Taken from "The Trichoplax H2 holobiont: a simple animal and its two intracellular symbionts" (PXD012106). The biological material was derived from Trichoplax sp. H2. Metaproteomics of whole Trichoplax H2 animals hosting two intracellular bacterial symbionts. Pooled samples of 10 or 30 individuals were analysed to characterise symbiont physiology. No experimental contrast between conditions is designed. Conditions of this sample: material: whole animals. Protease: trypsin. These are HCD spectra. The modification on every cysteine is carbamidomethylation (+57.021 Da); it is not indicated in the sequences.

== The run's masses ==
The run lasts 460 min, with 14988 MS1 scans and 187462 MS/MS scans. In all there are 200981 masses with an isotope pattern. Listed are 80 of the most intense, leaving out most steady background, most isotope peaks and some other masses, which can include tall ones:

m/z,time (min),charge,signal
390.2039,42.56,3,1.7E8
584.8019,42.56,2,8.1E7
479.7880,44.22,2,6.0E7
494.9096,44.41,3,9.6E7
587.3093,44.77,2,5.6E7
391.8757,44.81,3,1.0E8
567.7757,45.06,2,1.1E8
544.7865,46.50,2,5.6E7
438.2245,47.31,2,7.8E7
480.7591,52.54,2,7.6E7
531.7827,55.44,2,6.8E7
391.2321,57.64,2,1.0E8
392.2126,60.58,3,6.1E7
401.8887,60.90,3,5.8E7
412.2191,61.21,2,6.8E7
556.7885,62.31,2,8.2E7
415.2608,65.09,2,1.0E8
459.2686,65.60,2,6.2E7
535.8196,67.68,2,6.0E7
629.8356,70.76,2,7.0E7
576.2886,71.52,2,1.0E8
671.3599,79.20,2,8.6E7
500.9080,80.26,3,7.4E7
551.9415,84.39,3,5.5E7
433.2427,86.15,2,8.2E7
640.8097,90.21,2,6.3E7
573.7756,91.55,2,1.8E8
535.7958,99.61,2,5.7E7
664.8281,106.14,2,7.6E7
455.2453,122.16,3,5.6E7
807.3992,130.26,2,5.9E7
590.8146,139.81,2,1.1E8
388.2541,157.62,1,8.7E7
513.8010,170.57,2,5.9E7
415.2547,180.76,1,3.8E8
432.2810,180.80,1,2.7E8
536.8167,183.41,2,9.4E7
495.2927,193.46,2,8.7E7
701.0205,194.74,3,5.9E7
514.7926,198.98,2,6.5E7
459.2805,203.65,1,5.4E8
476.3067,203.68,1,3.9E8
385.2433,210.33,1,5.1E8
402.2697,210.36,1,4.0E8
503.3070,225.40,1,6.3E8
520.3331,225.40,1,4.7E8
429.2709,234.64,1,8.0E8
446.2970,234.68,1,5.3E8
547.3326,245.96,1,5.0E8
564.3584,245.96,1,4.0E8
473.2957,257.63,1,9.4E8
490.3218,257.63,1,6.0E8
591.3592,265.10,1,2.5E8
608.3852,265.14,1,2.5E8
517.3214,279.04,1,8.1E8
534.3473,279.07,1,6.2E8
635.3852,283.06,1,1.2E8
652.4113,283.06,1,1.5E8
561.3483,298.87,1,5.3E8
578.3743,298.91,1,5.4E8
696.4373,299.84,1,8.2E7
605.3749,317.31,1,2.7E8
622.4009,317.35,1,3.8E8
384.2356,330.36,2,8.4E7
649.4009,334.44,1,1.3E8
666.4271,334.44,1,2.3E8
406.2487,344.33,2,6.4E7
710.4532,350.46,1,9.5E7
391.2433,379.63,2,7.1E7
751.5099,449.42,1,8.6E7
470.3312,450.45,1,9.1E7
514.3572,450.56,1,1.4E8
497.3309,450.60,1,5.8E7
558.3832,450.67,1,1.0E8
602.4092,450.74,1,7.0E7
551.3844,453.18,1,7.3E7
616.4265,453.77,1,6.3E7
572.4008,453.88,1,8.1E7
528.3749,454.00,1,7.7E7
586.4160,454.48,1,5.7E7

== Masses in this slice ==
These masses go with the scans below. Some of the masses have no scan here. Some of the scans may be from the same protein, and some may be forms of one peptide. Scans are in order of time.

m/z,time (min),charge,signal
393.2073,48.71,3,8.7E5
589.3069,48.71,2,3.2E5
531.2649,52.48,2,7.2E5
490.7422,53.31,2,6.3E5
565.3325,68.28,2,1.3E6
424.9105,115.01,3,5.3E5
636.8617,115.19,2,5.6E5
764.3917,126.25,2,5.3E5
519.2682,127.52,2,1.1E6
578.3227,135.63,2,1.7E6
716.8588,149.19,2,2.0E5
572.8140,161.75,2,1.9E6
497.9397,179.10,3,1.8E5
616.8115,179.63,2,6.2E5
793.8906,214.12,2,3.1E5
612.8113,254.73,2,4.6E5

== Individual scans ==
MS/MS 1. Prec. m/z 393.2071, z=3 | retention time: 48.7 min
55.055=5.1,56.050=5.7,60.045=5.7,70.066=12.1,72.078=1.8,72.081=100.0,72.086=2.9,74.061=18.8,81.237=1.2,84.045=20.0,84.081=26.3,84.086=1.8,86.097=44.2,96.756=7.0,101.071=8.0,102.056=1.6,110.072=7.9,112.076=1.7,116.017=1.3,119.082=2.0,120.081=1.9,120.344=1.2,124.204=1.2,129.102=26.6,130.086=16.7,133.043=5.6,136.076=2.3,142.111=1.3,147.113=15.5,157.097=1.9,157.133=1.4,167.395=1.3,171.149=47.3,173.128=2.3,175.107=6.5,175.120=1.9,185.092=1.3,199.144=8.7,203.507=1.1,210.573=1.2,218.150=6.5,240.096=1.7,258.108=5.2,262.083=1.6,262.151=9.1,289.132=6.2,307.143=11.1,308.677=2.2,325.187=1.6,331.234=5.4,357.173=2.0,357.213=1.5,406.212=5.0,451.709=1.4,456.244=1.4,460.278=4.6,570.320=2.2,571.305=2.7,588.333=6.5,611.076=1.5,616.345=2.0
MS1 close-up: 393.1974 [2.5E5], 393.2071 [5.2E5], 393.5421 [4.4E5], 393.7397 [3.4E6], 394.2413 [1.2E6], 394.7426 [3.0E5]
Annotated peaks: 147.113 -> y1 +K; 74.061 -> y1^2+; 307.143 -> y2 +C; 406.212 -> y3 +V; 616.345 -> y5 +PL; 308.677 -> y5^2+; 129.102 -> y1-H2O; 130.086 -> y1-NH3; 289.132 -> y2-H2O; 185.092 -> b2-H2O; 175.107 -> a2; 70.066 -> imm. P; 72.081 -> imm. V; 84.081 -> imm. K-NH3; 86.097 -> imm. L/I; 133.043 -> imm. C(cam)
ID: TTCKAPLVCK
Reliability: 90%
Protein: Uncharacterized protein (TRIADDRAFT_60725, B3S975, Trichoplax adhaerens)
Likely interfering peptide: VVQEIAK [z=2] - 199.144 -> b2; 218.150 -> y2; 331.234 -> y3; 456.244 -> b4; 460.278 -> y4; 588.333 -> y5

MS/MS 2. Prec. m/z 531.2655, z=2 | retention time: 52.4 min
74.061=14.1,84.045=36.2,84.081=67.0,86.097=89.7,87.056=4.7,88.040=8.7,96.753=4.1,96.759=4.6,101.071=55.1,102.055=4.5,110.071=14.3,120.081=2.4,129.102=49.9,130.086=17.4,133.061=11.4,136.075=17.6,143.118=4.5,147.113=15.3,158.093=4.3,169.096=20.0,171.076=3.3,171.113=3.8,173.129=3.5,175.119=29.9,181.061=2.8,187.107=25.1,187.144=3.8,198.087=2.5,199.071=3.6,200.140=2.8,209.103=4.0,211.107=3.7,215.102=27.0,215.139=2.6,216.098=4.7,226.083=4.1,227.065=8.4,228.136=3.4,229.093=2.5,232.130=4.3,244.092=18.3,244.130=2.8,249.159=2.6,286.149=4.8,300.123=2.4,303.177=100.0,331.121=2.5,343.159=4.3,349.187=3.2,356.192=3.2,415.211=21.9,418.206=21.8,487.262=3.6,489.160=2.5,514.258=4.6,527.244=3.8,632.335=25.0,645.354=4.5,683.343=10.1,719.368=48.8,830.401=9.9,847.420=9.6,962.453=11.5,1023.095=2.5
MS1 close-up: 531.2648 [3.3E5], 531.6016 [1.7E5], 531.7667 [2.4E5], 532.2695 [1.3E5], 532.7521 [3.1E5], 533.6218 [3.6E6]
Annotated peaks: 175.119 -> y1 +R; 303.177 -> y2 +Q; 418.206 -> y3 +D; 632.335 -> y5 +TL; 719.368 -> y6 +S; 847.420 -> y7 +Q; 962.453 -> y8 +D; 215.102 -> b2 +VD; 343.159 -> b3 +Q; 158.093 -> y1-NH3; 286.149 -> y2-NH3; 514.258 -> y4-NH3; 830.401 -> y7-NH3; 415.211 -> y7-H2O^2+; 187.107 -> a2; 187.144 -> int TL-CO; 198.087 -> int QS-H2O; 215.139 -> int TL; 216.098 -> int QS; 244.092 -> int DQ; 74.061 -> imm. T; 84.045 -> imm. Q-NH3; 86.097 -> imm. L/I; 88.040 -> imm. D; 101.071 -> imm. Q
ID: VDQSTLDQR
Reliability: 99%
Protein: Uncharacterized protein (TRIADDRAFT_60258, B3S7Q9, Trichoplax adhaerens)

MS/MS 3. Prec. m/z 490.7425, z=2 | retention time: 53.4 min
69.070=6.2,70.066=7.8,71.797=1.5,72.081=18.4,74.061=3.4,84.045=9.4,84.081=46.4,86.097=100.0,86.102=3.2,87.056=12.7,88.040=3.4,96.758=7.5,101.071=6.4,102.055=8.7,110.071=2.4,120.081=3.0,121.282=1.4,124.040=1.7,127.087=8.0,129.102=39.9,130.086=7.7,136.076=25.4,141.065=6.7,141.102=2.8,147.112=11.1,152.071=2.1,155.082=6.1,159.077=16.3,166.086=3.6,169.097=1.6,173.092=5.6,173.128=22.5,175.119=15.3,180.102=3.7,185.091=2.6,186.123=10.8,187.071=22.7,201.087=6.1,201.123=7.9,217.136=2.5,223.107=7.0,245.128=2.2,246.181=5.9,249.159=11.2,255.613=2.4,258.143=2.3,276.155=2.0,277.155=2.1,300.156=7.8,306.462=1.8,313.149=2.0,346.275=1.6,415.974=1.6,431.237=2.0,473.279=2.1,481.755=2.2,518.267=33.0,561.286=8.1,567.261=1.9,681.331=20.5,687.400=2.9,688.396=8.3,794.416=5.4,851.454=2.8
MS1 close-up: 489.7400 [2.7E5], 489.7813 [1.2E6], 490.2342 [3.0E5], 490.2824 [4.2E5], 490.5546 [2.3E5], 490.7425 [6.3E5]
Annotated peaks: 175.119 -> y1 +R; 431.237 -> y4 +NAA; 518.267 -> y5 +S; 681.331 -> y6 +Y; 794.416 -> y7 +L; 187.071 -> b2 +GE; 300.156 -> b3 +L; 159.077 -> a2; 249.159 -> int LY-CO; 277.155 -> int LY; 84.045 -> imm. E-H2O; 86.097 -> imm. L/I; 87.056 -> imm. N; 102.055 -> imm. E; 136.076 -> imm. Y
ID: GELYSNAAR
Reliability: 99%
Protein: Uncharacterized protein (TRIADDRAFT_60258, B3S7Q9, Trichoplax adhaerens)

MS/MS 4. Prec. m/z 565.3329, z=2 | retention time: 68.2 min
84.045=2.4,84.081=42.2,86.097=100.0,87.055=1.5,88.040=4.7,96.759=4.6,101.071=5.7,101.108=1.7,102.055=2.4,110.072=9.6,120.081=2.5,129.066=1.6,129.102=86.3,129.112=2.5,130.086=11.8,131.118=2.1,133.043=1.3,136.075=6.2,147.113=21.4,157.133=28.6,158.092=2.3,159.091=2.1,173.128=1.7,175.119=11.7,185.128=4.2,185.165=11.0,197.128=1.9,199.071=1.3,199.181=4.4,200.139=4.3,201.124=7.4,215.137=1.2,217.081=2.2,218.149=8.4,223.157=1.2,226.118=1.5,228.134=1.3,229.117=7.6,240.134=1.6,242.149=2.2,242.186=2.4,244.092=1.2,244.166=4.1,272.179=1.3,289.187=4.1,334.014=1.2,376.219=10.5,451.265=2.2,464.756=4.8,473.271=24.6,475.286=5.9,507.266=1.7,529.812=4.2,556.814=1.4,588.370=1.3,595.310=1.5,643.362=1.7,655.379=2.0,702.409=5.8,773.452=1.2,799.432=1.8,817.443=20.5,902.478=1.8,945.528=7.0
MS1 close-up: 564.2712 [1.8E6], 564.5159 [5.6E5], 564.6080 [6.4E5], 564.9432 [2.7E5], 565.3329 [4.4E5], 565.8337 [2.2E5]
Annotated peaks: 147.113 -> y1 +K; 218.149 -> y2 +A; 289.187 -> y3 +A; 376.219 -> y4 +S; 475.286 -> y5 +V; 588.370 -> y6 +I; 702.409 -> y7 +N; 817.443 -> y8 +D; 945.528 -> y9 +K; 473.271 -> y9^2+; 529.812 -> y10^2+ +L; 185.128 -> b2 +AL; 655.379 -> b6; 129.102 -> y1-H2O; 130.086 -> y1-NH3; 200.139 -> y2-H2O; 201.124 -> y2-NH3; 799.432 -> y8-H2O; 464.756 -> y9-NH3^2+; 157.133 -> a2; 556.814 -> precursor-NH3^2+; 228.134 -> int NI; 242.186 -> int LK; 84.081 -> imm. K-NH3; 86.097 -> imm. L/I; 87.055 -> imm. N; 88.040 -> imm. D; 101.108 -> imm. K
ID: ALKDNIVSAAK
Reliability: 99%
Protein: Uncharacterized protein (TRIADDRAFT_60725, B3S975, Trichoplax adhaerens)

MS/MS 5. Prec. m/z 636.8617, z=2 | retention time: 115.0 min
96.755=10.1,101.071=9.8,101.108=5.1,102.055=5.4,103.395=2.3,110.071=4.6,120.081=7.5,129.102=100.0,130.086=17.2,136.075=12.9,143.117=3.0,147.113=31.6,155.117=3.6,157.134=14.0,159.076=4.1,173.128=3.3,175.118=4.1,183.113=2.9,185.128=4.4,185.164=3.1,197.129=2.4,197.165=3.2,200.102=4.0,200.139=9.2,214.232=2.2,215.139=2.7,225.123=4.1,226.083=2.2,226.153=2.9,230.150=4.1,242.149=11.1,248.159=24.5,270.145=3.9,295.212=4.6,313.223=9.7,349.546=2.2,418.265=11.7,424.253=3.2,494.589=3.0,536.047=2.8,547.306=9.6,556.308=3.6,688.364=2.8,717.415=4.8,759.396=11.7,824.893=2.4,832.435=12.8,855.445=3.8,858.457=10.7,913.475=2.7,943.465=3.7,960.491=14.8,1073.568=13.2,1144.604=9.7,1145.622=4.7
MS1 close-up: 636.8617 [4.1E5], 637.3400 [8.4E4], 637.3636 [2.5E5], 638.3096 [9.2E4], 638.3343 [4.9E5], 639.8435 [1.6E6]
Annotated peaks: 147.113 -> y1 +K; 248.159 -> y2 +T; 418.265 -> y4 +GL; 547.306 -> y5 +E; 717.415 -> y7 +AV; 832.435 -> y8 +D; 960.491 -> y9 +Q; 1073.568 -> y10 +L; 1144.604 -> y11 +A; 200.139 -> b2 +KA; 313.223 -> b3 +L; 556.308 -> b5 +QD; 855.445 -> b8 +AVE; 129.102 -> y1-H2O; 130.086 -> y1-NH3; 230.150 -> y2-H2O; 943.465 -> y9-NH3; 183.113 -> b2-NH3; 295.212 -> b3-H2O; 424.253 -> b4-NH3; 101.108 -> a1; 157.134 -> int AL-CO; 185.128 -> int AL; 197.129 -> int LT-H2O; 215.139 -> int LT; 242.149 -> int LQ; 101.071 -> imm. Q; 102.055 -> imm. E
ID: KALQDAVEGLTK
Reliability: 99%
Protein: Uncharacterized protein (TRIADDRAFT_60725, B3S975, Trichoplax adhaerens)

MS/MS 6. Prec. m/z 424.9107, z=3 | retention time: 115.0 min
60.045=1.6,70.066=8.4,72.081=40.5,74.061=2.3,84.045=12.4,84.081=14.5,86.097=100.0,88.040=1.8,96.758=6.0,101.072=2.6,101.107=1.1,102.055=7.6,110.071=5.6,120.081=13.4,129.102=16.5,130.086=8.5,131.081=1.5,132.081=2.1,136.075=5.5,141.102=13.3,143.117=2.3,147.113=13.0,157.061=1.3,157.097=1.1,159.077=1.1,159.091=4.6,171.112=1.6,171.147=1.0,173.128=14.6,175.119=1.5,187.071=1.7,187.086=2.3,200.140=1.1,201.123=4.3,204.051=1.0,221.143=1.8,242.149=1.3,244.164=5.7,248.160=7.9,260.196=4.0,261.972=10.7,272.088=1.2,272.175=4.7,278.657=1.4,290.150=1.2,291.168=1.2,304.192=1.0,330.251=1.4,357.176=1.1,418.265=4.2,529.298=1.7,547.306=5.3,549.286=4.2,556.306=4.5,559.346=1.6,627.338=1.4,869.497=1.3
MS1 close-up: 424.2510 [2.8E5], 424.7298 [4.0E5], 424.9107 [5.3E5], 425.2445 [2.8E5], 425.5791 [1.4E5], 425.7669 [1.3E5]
The same neutral mass as scan 5, in a different charge state and at about the same time. The peaks in common include that scan's b2, b5, y1, y2, y4 and y5.
Annotated peaks: 147.113 -> y1 +K; 74.061 -> y1^2+; 248.160 -> y2 +T; 418.265 -> y4 +GL; 547.306 -> y5 +E; 200.140 -> b2 +KA; 221.143 -> b4^2+ +LQ; 556.306 -> b5 +D; 278.657 -> b5^2+; 627.338 -> b6 +A; 129.102 -> y1-H2O; 130.086 -> y1-NH3; 201.123 -> y4-NH3^2+; 529.298 -> y5-H2O; 101.107 -> a1; 143.117 -> int AV-CO; 159.077 -> int DA-CO; 171.112 -> int AV; 187.071 -> int DA; 242.149 -> int LQ; 357.176 -> int LQD; 72.081 -> imm. V; 84.045 -> imm. E-H2O; 84.081 -> imm. K-NH3; 86.097 -> imm. L/I; 88.040 -> imm. D; 101.072 -> imm. Q; 102.055 -> imm. E
ID: KALQDAVEGLTK
Reliability: 99%
Protein: Uncharacterized protein (TRIADDRAFT_60725, B3S975, Trichoplax adhaerens)

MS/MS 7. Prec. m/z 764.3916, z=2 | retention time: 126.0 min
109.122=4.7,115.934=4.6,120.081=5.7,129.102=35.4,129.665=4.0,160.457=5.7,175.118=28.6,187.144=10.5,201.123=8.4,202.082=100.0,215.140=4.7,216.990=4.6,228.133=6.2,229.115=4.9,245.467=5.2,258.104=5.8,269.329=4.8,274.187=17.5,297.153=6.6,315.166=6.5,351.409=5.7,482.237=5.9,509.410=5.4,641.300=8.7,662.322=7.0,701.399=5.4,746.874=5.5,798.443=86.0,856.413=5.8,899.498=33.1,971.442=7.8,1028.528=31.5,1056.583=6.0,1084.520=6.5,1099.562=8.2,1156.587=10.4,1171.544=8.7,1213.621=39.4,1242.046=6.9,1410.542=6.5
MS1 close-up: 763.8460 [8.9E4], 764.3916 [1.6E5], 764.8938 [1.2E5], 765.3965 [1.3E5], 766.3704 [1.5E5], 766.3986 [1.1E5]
Annotated peaks: 175.118 -> y1 +R; 274.187 -> y2 +V; 701.399 -> y6; 798.443 -> y7 +P; 899.498 -> y8 +T; 1028.528 -> y9 +E; 1099.562 -> y10 +A; 1156.587 -> y11 +G; 1213.621 -> y12 +G; 202.082 -> b2 +SN; 315.166 -> b3 +L; 297.153 -> b3-H2O; 482.237 -> b6-H2O; 228.133 -> int NL
ID: SNLGGAETPGEQIVR
Reliability: 99%
Protein: Myb-like domain-containing protein (TRIADDRAFT_58588, B3S344, Trichoplax adhaerens)

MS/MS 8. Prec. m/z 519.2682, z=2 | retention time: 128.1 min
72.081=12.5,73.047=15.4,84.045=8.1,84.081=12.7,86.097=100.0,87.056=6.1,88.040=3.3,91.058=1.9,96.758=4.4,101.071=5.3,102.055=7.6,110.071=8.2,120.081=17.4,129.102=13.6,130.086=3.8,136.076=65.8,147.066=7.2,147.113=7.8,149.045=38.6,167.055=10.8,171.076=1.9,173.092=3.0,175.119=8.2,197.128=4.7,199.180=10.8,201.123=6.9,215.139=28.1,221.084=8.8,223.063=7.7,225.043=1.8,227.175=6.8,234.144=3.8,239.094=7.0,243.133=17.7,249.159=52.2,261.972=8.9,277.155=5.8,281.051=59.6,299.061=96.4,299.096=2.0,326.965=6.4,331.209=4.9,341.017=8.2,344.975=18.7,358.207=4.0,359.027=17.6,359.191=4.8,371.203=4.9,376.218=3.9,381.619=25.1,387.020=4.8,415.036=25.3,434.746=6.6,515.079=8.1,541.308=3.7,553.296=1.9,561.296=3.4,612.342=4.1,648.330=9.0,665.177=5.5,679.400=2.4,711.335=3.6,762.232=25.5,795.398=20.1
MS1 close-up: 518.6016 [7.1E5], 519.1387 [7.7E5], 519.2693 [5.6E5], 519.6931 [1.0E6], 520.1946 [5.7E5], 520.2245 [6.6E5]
Annotated peaks: 175.119 -> y1 +R; 331.209 -> y3 +GV; 561.296 -> y5 +TE; 648.330 -> y6 +S; 795.398 -> y7 +F; 243.133 -> b2 +LE; 215.139 -> a2; 72.081 -> imm. V; 84.045 -> imm. E-H2O; 86.097 -> imm. L/I; 102.055 -> imm. E; 120.081 -> imm. F
ID: LEFSTEGVR
Reliability: 99%
Protein: Uncharacterized protein (TRIADDRAFT_60725, B3S975, Trichoplax adhaerens)

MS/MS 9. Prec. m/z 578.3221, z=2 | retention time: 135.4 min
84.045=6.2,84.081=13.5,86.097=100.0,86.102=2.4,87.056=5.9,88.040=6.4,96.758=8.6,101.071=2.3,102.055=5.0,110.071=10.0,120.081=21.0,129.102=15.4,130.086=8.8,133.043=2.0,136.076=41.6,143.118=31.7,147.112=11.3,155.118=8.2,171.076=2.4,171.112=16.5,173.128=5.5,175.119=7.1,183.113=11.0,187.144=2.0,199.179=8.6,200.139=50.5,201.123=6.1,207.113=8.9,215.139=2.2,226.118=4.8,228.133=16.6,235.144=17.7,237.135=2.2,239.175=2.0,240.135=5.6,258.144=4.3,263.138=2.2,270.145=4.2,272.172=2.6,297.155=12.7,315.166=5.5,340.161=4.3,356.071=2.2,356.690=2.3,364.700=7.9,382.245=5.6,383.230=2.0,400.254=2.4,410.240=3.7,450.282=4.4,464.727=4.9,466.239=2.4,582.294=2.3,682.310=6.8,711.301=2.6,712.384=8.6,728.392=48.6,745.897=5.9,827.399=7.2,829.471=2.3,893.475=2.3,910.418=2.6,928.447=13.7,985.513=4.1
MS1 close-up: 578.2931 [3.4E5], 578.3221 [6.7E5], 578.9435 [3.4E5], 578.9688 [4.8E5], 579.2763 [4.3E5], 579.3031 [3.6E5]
Annotated peaks: 147.112 -> y1 +K; 728.392 -> y6; 364.700 -> y6^2+; 171.112 -> b2 +GL; 228.133 -> b3 +G; 315.166 -> b4 +S; 129.102 -> y1-H2O; 130.086 -> y1-NH3; 258.144 -> y2-H2O; 297.155 -> b4-H2O; 410.240 -> b5-H2O; 143.118 -> a2; 200.139 -> a3; 173.128 -> int SI-CO; 183.113 -> int SI-H2O; 201.123 -> int SI; 226.118 -> int PQ; 340.161 -> int PQN; 84.045 -> imm. E-H2O; 84.081 -> imm. K-NH3; 86.097 -> imm. L/I; 87.056 -> imm. N; 101.071 -> imm. Q; 102.055 -> imm. E
ID: GLGSIPQNLEK
Reliability: 99%
Protein: Uncharacterized protein (TRIADDRAFT_60258, B3S7Q9, Trichoplax adhaerens)

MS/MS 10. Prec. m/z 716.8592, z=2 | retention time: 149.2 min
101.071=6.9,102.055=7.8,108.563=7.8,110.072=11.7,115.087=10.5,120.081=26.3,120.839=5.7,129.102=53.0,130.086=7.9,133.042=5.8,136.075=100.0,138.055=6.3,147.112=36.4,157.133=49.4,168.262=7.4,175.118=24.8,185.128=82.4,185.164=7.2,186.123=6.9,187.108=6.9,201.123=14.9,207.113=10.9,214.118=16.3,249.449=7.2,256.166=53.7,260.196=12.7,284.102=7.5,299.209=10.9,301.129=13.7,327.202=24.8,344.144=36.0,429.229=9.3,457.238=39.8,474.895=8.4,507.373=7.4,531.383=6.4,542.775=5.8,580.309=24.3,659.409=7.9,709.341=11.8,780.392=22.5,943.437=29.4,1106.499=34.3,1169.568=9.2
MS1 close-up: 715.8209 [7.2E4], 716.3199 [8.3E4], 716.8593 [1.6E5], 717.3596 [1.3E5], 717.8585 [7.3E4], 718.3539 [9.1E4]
Annotated peaks: 147.112 -> y1 +K; 580.309 -> y5; 709.341 -> y6 +E; 780.392 -> y7 +A; 943.437 -> y8 +Y; 1106.499 -> y9 +Y; 185.128 -> b2 +LA; 256.166 -> b3 +A; 327.202 -> b4 +A; 129.102 -> y1-H2O; 130.086 -> y1-NH3; 157.133 -> a2; 299.209 -> a4; 214.118 -> int AAA; 101.071 -> imm. Q; 102.055 -> imm. E; 136.075 -> imm. Y
ID: LAAAYYAEAAQYK
Reliability: 99%
Protein: Uncharacterized protein (TRIADDRAFT_60258, B3S7Q9, Trichoplax adhaerens)

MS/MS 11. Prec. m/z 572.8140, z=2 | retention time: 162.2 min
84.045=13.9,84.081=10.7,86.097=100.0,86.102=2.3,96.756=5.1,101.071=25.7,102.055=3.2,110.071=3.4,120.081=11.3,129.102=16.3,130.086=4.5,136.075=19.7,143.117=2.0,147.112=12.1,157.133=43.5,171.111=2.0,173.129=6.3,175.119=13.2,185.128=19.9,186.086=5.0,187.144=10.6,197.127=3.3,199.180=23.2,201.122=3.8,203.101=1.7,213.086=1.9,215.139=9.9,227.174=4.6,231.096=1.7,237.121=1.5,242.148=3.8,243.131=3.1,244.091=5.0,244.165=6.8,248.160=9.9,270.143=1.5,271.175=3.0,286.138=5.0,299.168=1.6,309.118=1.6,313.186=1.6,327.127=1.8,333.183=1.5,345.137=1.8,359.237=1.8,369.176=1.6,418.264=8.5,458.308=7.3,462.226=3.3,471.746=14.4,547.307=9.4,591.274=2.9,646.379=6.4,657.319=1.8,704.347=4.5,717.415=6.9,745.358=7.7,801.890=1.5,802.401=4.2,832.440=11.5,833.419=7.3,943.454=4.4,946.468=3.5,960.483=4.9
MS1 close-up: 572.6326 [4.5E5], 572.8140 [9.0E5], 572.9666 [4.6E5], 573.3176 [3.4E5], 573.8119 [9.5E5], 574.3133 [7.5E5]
Relative to scan 5, the neutral mass is about 128.10 Da lighter. The peaks in common include scan 5's y1, y2, y4, y5, y7 and y8. Moved by the same mass: scan 5's b3 to 185.128 (b2 here).
Annotated peaks: 147.112 -> y1 +K; 248.160 -> y2 +T; 418.264 -> y4 +GL; 547.307 -> y5 +E; 646.379 -> y6 +V; 717.415 -> y7 +A; 832.440 -> y8 +D; 185.128 -> b2 +AL; 313.186 -> b3 +Q; 129.102 -> y1-H2O; 130.086 -> y1-NH3; 471.746 -> y9-H2O^2+; 157.133 -> a2; 143.117 -> int AV-CO; 171.111 -> int AV; 187.144 -> int LT-CO; 197.127 -> int LT-H2O; 215.139 -> int LT; 242.148 -> int LQ; 244.091 -> int QD; 286.138 -> int DAV; 84.045 -> imm. E-H2O; 84.081 -> imm. K-NH3; 86.097 -> imm. L/I; 101.071 -> imm. Q; 102.055 -> imm. E
ID: ALQDAVEGLTK
Reliability: 99%
Protein: Uncharacterized protein (TRIADDRAFT_60725, B3S975, Trichoplax adhaerens)

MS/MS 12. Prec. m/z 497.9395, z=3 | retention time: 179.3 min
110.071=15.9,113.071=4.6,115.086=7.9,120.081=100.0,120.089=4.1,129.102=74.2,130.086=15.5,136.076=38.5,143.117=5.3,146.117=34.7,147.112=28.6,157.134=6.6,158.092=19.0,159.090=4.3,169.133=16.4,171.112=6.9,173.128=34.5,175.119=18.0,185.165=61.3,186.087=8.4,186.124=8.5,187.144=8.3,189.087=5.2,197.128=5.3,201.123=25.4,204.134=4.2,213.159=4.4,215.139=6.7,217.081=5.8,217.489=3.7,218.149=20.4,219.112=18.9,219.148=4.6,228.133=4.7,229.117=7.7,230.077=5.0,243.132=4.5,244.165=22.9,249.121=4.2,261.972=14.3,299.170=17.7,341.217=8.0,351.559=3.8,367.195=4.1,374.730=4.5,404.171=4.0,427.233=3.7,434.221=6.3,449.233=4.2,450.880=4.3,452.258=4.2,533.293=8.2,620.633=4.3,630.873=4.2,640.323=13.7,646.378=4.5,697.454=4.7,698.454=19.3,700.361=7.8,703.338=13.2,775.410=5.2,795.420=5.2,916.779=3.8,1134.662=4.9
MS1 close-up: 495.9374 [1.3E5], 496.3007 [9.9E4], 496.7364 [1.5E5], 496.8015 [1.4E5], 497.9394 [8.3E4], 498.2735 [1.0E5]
Annotated peaks: 147.112 -> y1 +K; 218.149 -> y2 +A; 434.221 -> y4 +SE; 533.293 -> y5 +V; 646.378 -> y6 +L; 775.410 -> y7 +E; 452.258 -> y8^2+ +K; 640.323 -> y11^2+ +NDF; 213.159 -> b2 +LV; 129.102 -> y1-H2O; 130.086 -> y1-NH3; 201.123 -> y2-NH3; 700.361 -> b6-NH3; 185.165 -> a2; 120.081 -> imm. F
ID: LVNDFKELVSEAK
Reliability: 99%
Protein: Uncharacterized protein (TRIADDRAFT_60725, B3S975, Trichoplax adhaerens)

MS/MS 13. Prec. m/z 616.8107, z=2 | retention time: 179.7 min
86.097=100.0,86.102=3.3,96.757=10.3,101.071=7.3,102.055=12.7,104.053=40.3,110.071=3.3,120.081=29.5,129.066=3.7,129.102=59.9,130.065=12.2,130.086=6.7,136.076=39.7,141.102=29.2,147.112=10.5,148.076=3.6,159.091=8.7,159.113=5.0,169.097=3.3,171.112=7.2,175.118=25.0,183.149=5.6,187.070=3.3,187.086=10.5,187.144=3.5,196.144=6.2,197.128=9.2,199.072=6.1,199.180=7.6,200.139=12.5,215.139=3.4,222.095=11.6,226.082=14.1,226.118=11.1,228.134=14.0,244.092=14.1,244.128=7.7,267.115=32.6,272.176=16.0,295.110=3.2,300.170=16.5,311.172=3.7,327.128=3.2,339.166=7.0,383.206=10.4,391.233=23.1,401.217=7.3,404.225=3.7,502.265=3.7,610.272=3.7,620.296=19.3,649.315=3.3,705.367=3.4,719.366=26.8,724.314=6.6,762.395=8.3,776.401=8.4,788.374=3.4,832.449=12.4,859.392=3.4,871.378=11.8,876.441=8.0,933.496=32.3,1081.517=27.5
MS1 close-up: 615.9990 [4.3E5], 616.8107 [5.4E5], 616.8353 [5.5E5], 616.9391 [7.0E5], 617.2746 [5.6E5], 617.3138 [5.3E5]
Annotated peaks: 147.112 -> y1 +K; 391.233 -> y3 +PF; 649.315 -> y5 +EE; 762.395 -> y6 +I; 876.441 -> y7 +N; 244.092 -> b2 +EN; 129.102 -> y1-H2O; 130.086 -> y1-NH3; 502.265 -> y4-H2O; 226.082 -> b2-H2O; 339.166 -> b3-H2O; 102.055 -> a1; 86.097 -> imm. L/I; 120.081 -> imm. F
ID: ENLNIEEPFK
Reliability: 99%
Protein: Intraflagellar transport protein 27 homolog (TRIADDRAFT_36591, B3S9A2, Trichoplax adhaerens)
Likely interfering peptide: LWTLVSEQTR [z=2] - 175.118 -> y1; 300.170 -> b2; 401.217 -> b3; 404.225 -> y3; 620.296 -> y5; 719.366 -> y6; 832.449 -> y7; 933.496 -> y8

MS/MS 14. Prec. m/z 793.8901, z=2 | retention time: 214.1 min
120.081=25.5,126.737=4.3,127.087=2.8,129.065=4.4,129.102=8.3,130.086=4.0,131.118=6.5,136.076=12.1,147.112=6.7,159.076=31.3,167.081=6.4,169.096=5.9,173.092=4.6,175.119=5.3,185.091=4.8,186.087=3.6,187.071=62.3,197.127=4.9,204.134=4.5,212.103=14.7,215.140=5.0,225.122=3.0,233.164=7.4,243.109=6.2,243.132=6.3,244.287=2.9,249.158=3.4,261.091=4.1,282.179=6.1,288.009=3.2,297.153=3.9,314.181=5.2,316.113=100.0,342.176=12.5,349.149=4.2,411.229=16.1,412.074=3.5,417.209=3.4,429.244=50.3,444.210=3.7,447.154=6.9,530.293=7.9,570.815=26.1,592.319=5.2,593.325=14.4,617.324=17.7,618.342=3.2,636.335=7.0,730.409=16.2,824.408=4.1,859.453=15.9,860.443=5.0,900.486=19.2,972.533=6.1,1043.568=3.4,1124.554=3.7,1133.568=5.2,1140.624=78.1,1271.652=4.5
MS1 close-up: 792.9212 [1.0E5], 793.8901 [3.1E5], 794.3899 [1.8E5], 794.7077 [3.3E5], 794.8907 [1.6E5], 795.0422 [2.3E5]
Annotated peaks: 147.112 -> y1 +K; 204.134 -> y2 +G; 429.244 -> y4 +PQ; 530.293 -> y5 +T; 617.324 -> y6 +S; 730.409 -> y7 +I; 859.453 -> y8 +E; 972.533 -> y9 +L; 1043.568 -> y10 +A; 1140.624 -> y11 +P; 570.815 -> y11^2+; 636.335 -> y12^2+ +M; 187.071 -> b2 +DA; 316.113 -> b3 +E; 447.154 -> b4 +M; 129.102 -> y1-H2O; 130.086 -> y1-NH3; 314.181 -> y3-H2O; 159.076 -> a2; 169.096 -> int PA; 186.087 -> int QG; 215.140 -> int LE-CO; 225.122 -> int LE-H2O; 243.132 -> int LE; 261.091 -> int EM; 282.179 -> int PAL
ID: DAEMPALEISTPQGK
Reliability: 99%
Protein: Uncharacterized protein (TRIADDRAFT_60258, B3S7Q9, Trichoplax adhaerens)

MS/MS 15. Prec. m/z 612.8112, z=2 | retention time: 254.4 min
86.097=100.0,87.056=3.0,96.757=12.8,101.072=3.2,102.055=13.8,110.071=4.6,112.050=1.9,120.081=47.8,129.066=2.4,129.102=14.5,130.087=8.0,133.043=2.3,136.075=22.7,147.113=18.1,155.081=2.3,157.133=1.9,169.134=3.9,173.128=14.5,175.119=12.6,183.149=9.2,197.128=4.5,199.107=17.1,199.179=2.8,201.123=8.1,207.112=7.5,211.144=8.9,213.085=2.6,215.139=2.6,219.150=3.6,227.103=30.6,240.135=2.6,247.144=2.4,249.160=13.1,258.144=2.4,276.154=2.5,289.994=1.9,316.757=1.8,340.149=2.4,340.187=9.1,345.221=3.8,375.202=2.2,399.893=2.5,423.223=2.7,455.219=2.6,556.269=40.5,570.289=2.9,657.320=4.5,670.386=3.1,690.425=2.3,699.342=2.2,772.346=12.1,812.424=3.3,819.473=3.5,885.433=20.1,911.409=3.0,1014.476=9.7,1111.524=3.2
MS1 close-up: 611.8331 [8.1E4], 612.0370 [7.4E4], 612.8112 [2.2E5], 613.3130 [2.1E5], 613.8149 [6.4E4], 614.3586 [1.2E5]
Annotated peaks: 147.113 -> y1 +K; 276.154 -> y2 +E; 423.223 -> y3 +F; 570.289 -> y4 +F; 657.320 -> y5 +S; 772.346 -> y6 +D; 885.433 -> y7 +I; 1014.476 -> y8 +E; 1111.524 -> y9 +P; 556.269 -> y9^2+; 211.144 -> b2 +IP; 340.187 -> b3 +E; 129.102 -> y1-H2O; 130.087 -> y1-NH3; 258.144 -> y2-H2O; 183.149 -> a2; 199.107 -> int PE-CO; 227.103 -> int PE; 86.097 -> imm. L/I; 102.055 -> imm. E; 120.081 -> imm. F
ID: IPEIDSFFEK
Reliability: 99%
Protein: Uncharacterized protein (TRIADDRAFT_60725, B3S975, Trichoplax adhaerens)

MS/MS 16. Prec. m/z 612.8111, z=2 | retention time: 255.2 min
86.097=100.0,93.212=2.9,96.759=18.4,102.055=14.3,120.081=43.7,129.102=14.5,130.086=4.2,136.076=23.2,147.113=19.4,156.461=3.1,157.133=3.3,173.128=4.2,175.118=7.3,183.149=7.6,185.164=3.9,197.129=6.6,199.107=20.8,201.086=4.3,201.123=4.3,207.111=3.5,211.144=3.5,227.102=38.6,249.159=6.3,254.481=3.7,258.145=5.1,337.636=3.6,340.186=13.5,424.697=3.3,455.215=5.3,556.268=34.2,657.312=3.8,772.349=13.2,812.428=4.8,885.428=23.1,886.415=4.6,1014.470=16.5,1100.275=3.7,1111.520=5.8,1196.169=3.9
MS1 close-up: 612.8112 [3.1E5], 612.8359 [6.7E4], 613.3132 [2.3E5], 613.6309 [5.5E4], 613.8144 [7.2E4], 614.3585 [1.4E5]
The same precursor as scan 15. Recurring here: that scan's b3, y1, y5, y6, y7, y8, y9 and y9^2+.
Annotated peaks: 147.113 -> y1 +K; 657.312 -> y5; 772.349 -> y6 +D; 885.428 -> y7 +I; 1014.470 -> y8 +E; 1111.520 -> y9 +P; 556.268 -> y9^2+; 211.144 -> b2 +IP; 340.186 -> b3 +E; 129.102 -> y1-H2O; 130.086 -> y1-NH3; 258.145 -> y2-H2O; 183.149 -> a2; 199.107 -> int PE-CO; 227.102 -> int PE; 455.215 -> int PEID; 86.097 -> imm. L/I; 102.055 -> imm. E; 120.081 -> imm. F
ID: IPEIDSFFEK
Reliability: 99%
Protein: Uncharacterized protein (TRIADDRAFT_60725, B3S975, Trichoplax adhaerens)

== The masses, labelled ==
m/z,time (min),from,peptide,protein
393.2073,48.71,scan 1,TTCKAPLVCK,Uncharacterized protein (B3S975)
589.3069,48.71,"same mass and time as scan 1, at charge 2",TTCKAPLVCK,Uncharacterized protein (B3S975)
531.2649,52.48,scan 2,VDQSTLDQR,Uncharacterized protein (B3S7Q9)
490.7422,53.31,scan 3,GELYSNAAR,Uncharacterized protein (B3S7Q9)
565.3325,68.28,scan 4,ALKDNIVSAAK,Uncharacterized protein (B3S975)
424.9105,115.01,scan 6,KALQDAVEGLTK,Uncharacterized protein (B3S975)
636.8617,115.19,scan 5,KALQDAVEGLTK,Uncharacterized protein (B3S975)
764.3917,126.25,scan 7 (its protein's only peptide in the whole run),SNLGGAETPGEQIVR,Myb-like domain-containing protein (B3S344) (rests on one peptide)
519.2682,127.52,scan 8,LEFSTEGVR,Uncharacterized protein (B3S975)
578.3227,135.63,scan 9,GLGSIPQNLEK,Uncharacterized protein (B3S7Q9)
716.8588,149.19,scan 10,LAAAYYAEAAQYK,Uncharacterized protein (B3S7Q9)
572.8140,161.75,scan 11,ALQDAVEGLTK,Uncharacterized protein (B3S975)
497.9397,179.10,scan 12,LVNDFKELVSEAK,Uncharacterized protein (B3S975)
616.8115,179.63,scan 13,ENLNIEEPFK,Intraflagellar transport protein 27 homolog (B3S9A2)
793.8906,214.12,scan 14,DAEMPALEISTPQGK,Uncharacterized protein (B3S7Q9)
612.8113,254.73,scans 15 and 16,IPEIDSFFEK,Uncharacterized protein (B3S975)

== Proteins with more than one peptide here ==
- Scans 1, 4, 5, 6, 8, 11, 12, 15 and 16: 7 peptides of Uncharacterized protein (TRIADDRAFT_60725, B3S975, Trichoplax adhaerens). These scans cover residues 40-49, 62-73, 103-111, 148-171 and 193-202 of its 284 residues.
- Scans 2, 3, 9, 10 and 14: 5 peptides of Uncharacterized protein (TRIADDRAFT_60258, B3S7Q9, Trichoplax adhaerens). These scans cover residues 54-64, 128-136, 359-371, 515-523 and 641-655 of its 705 residues.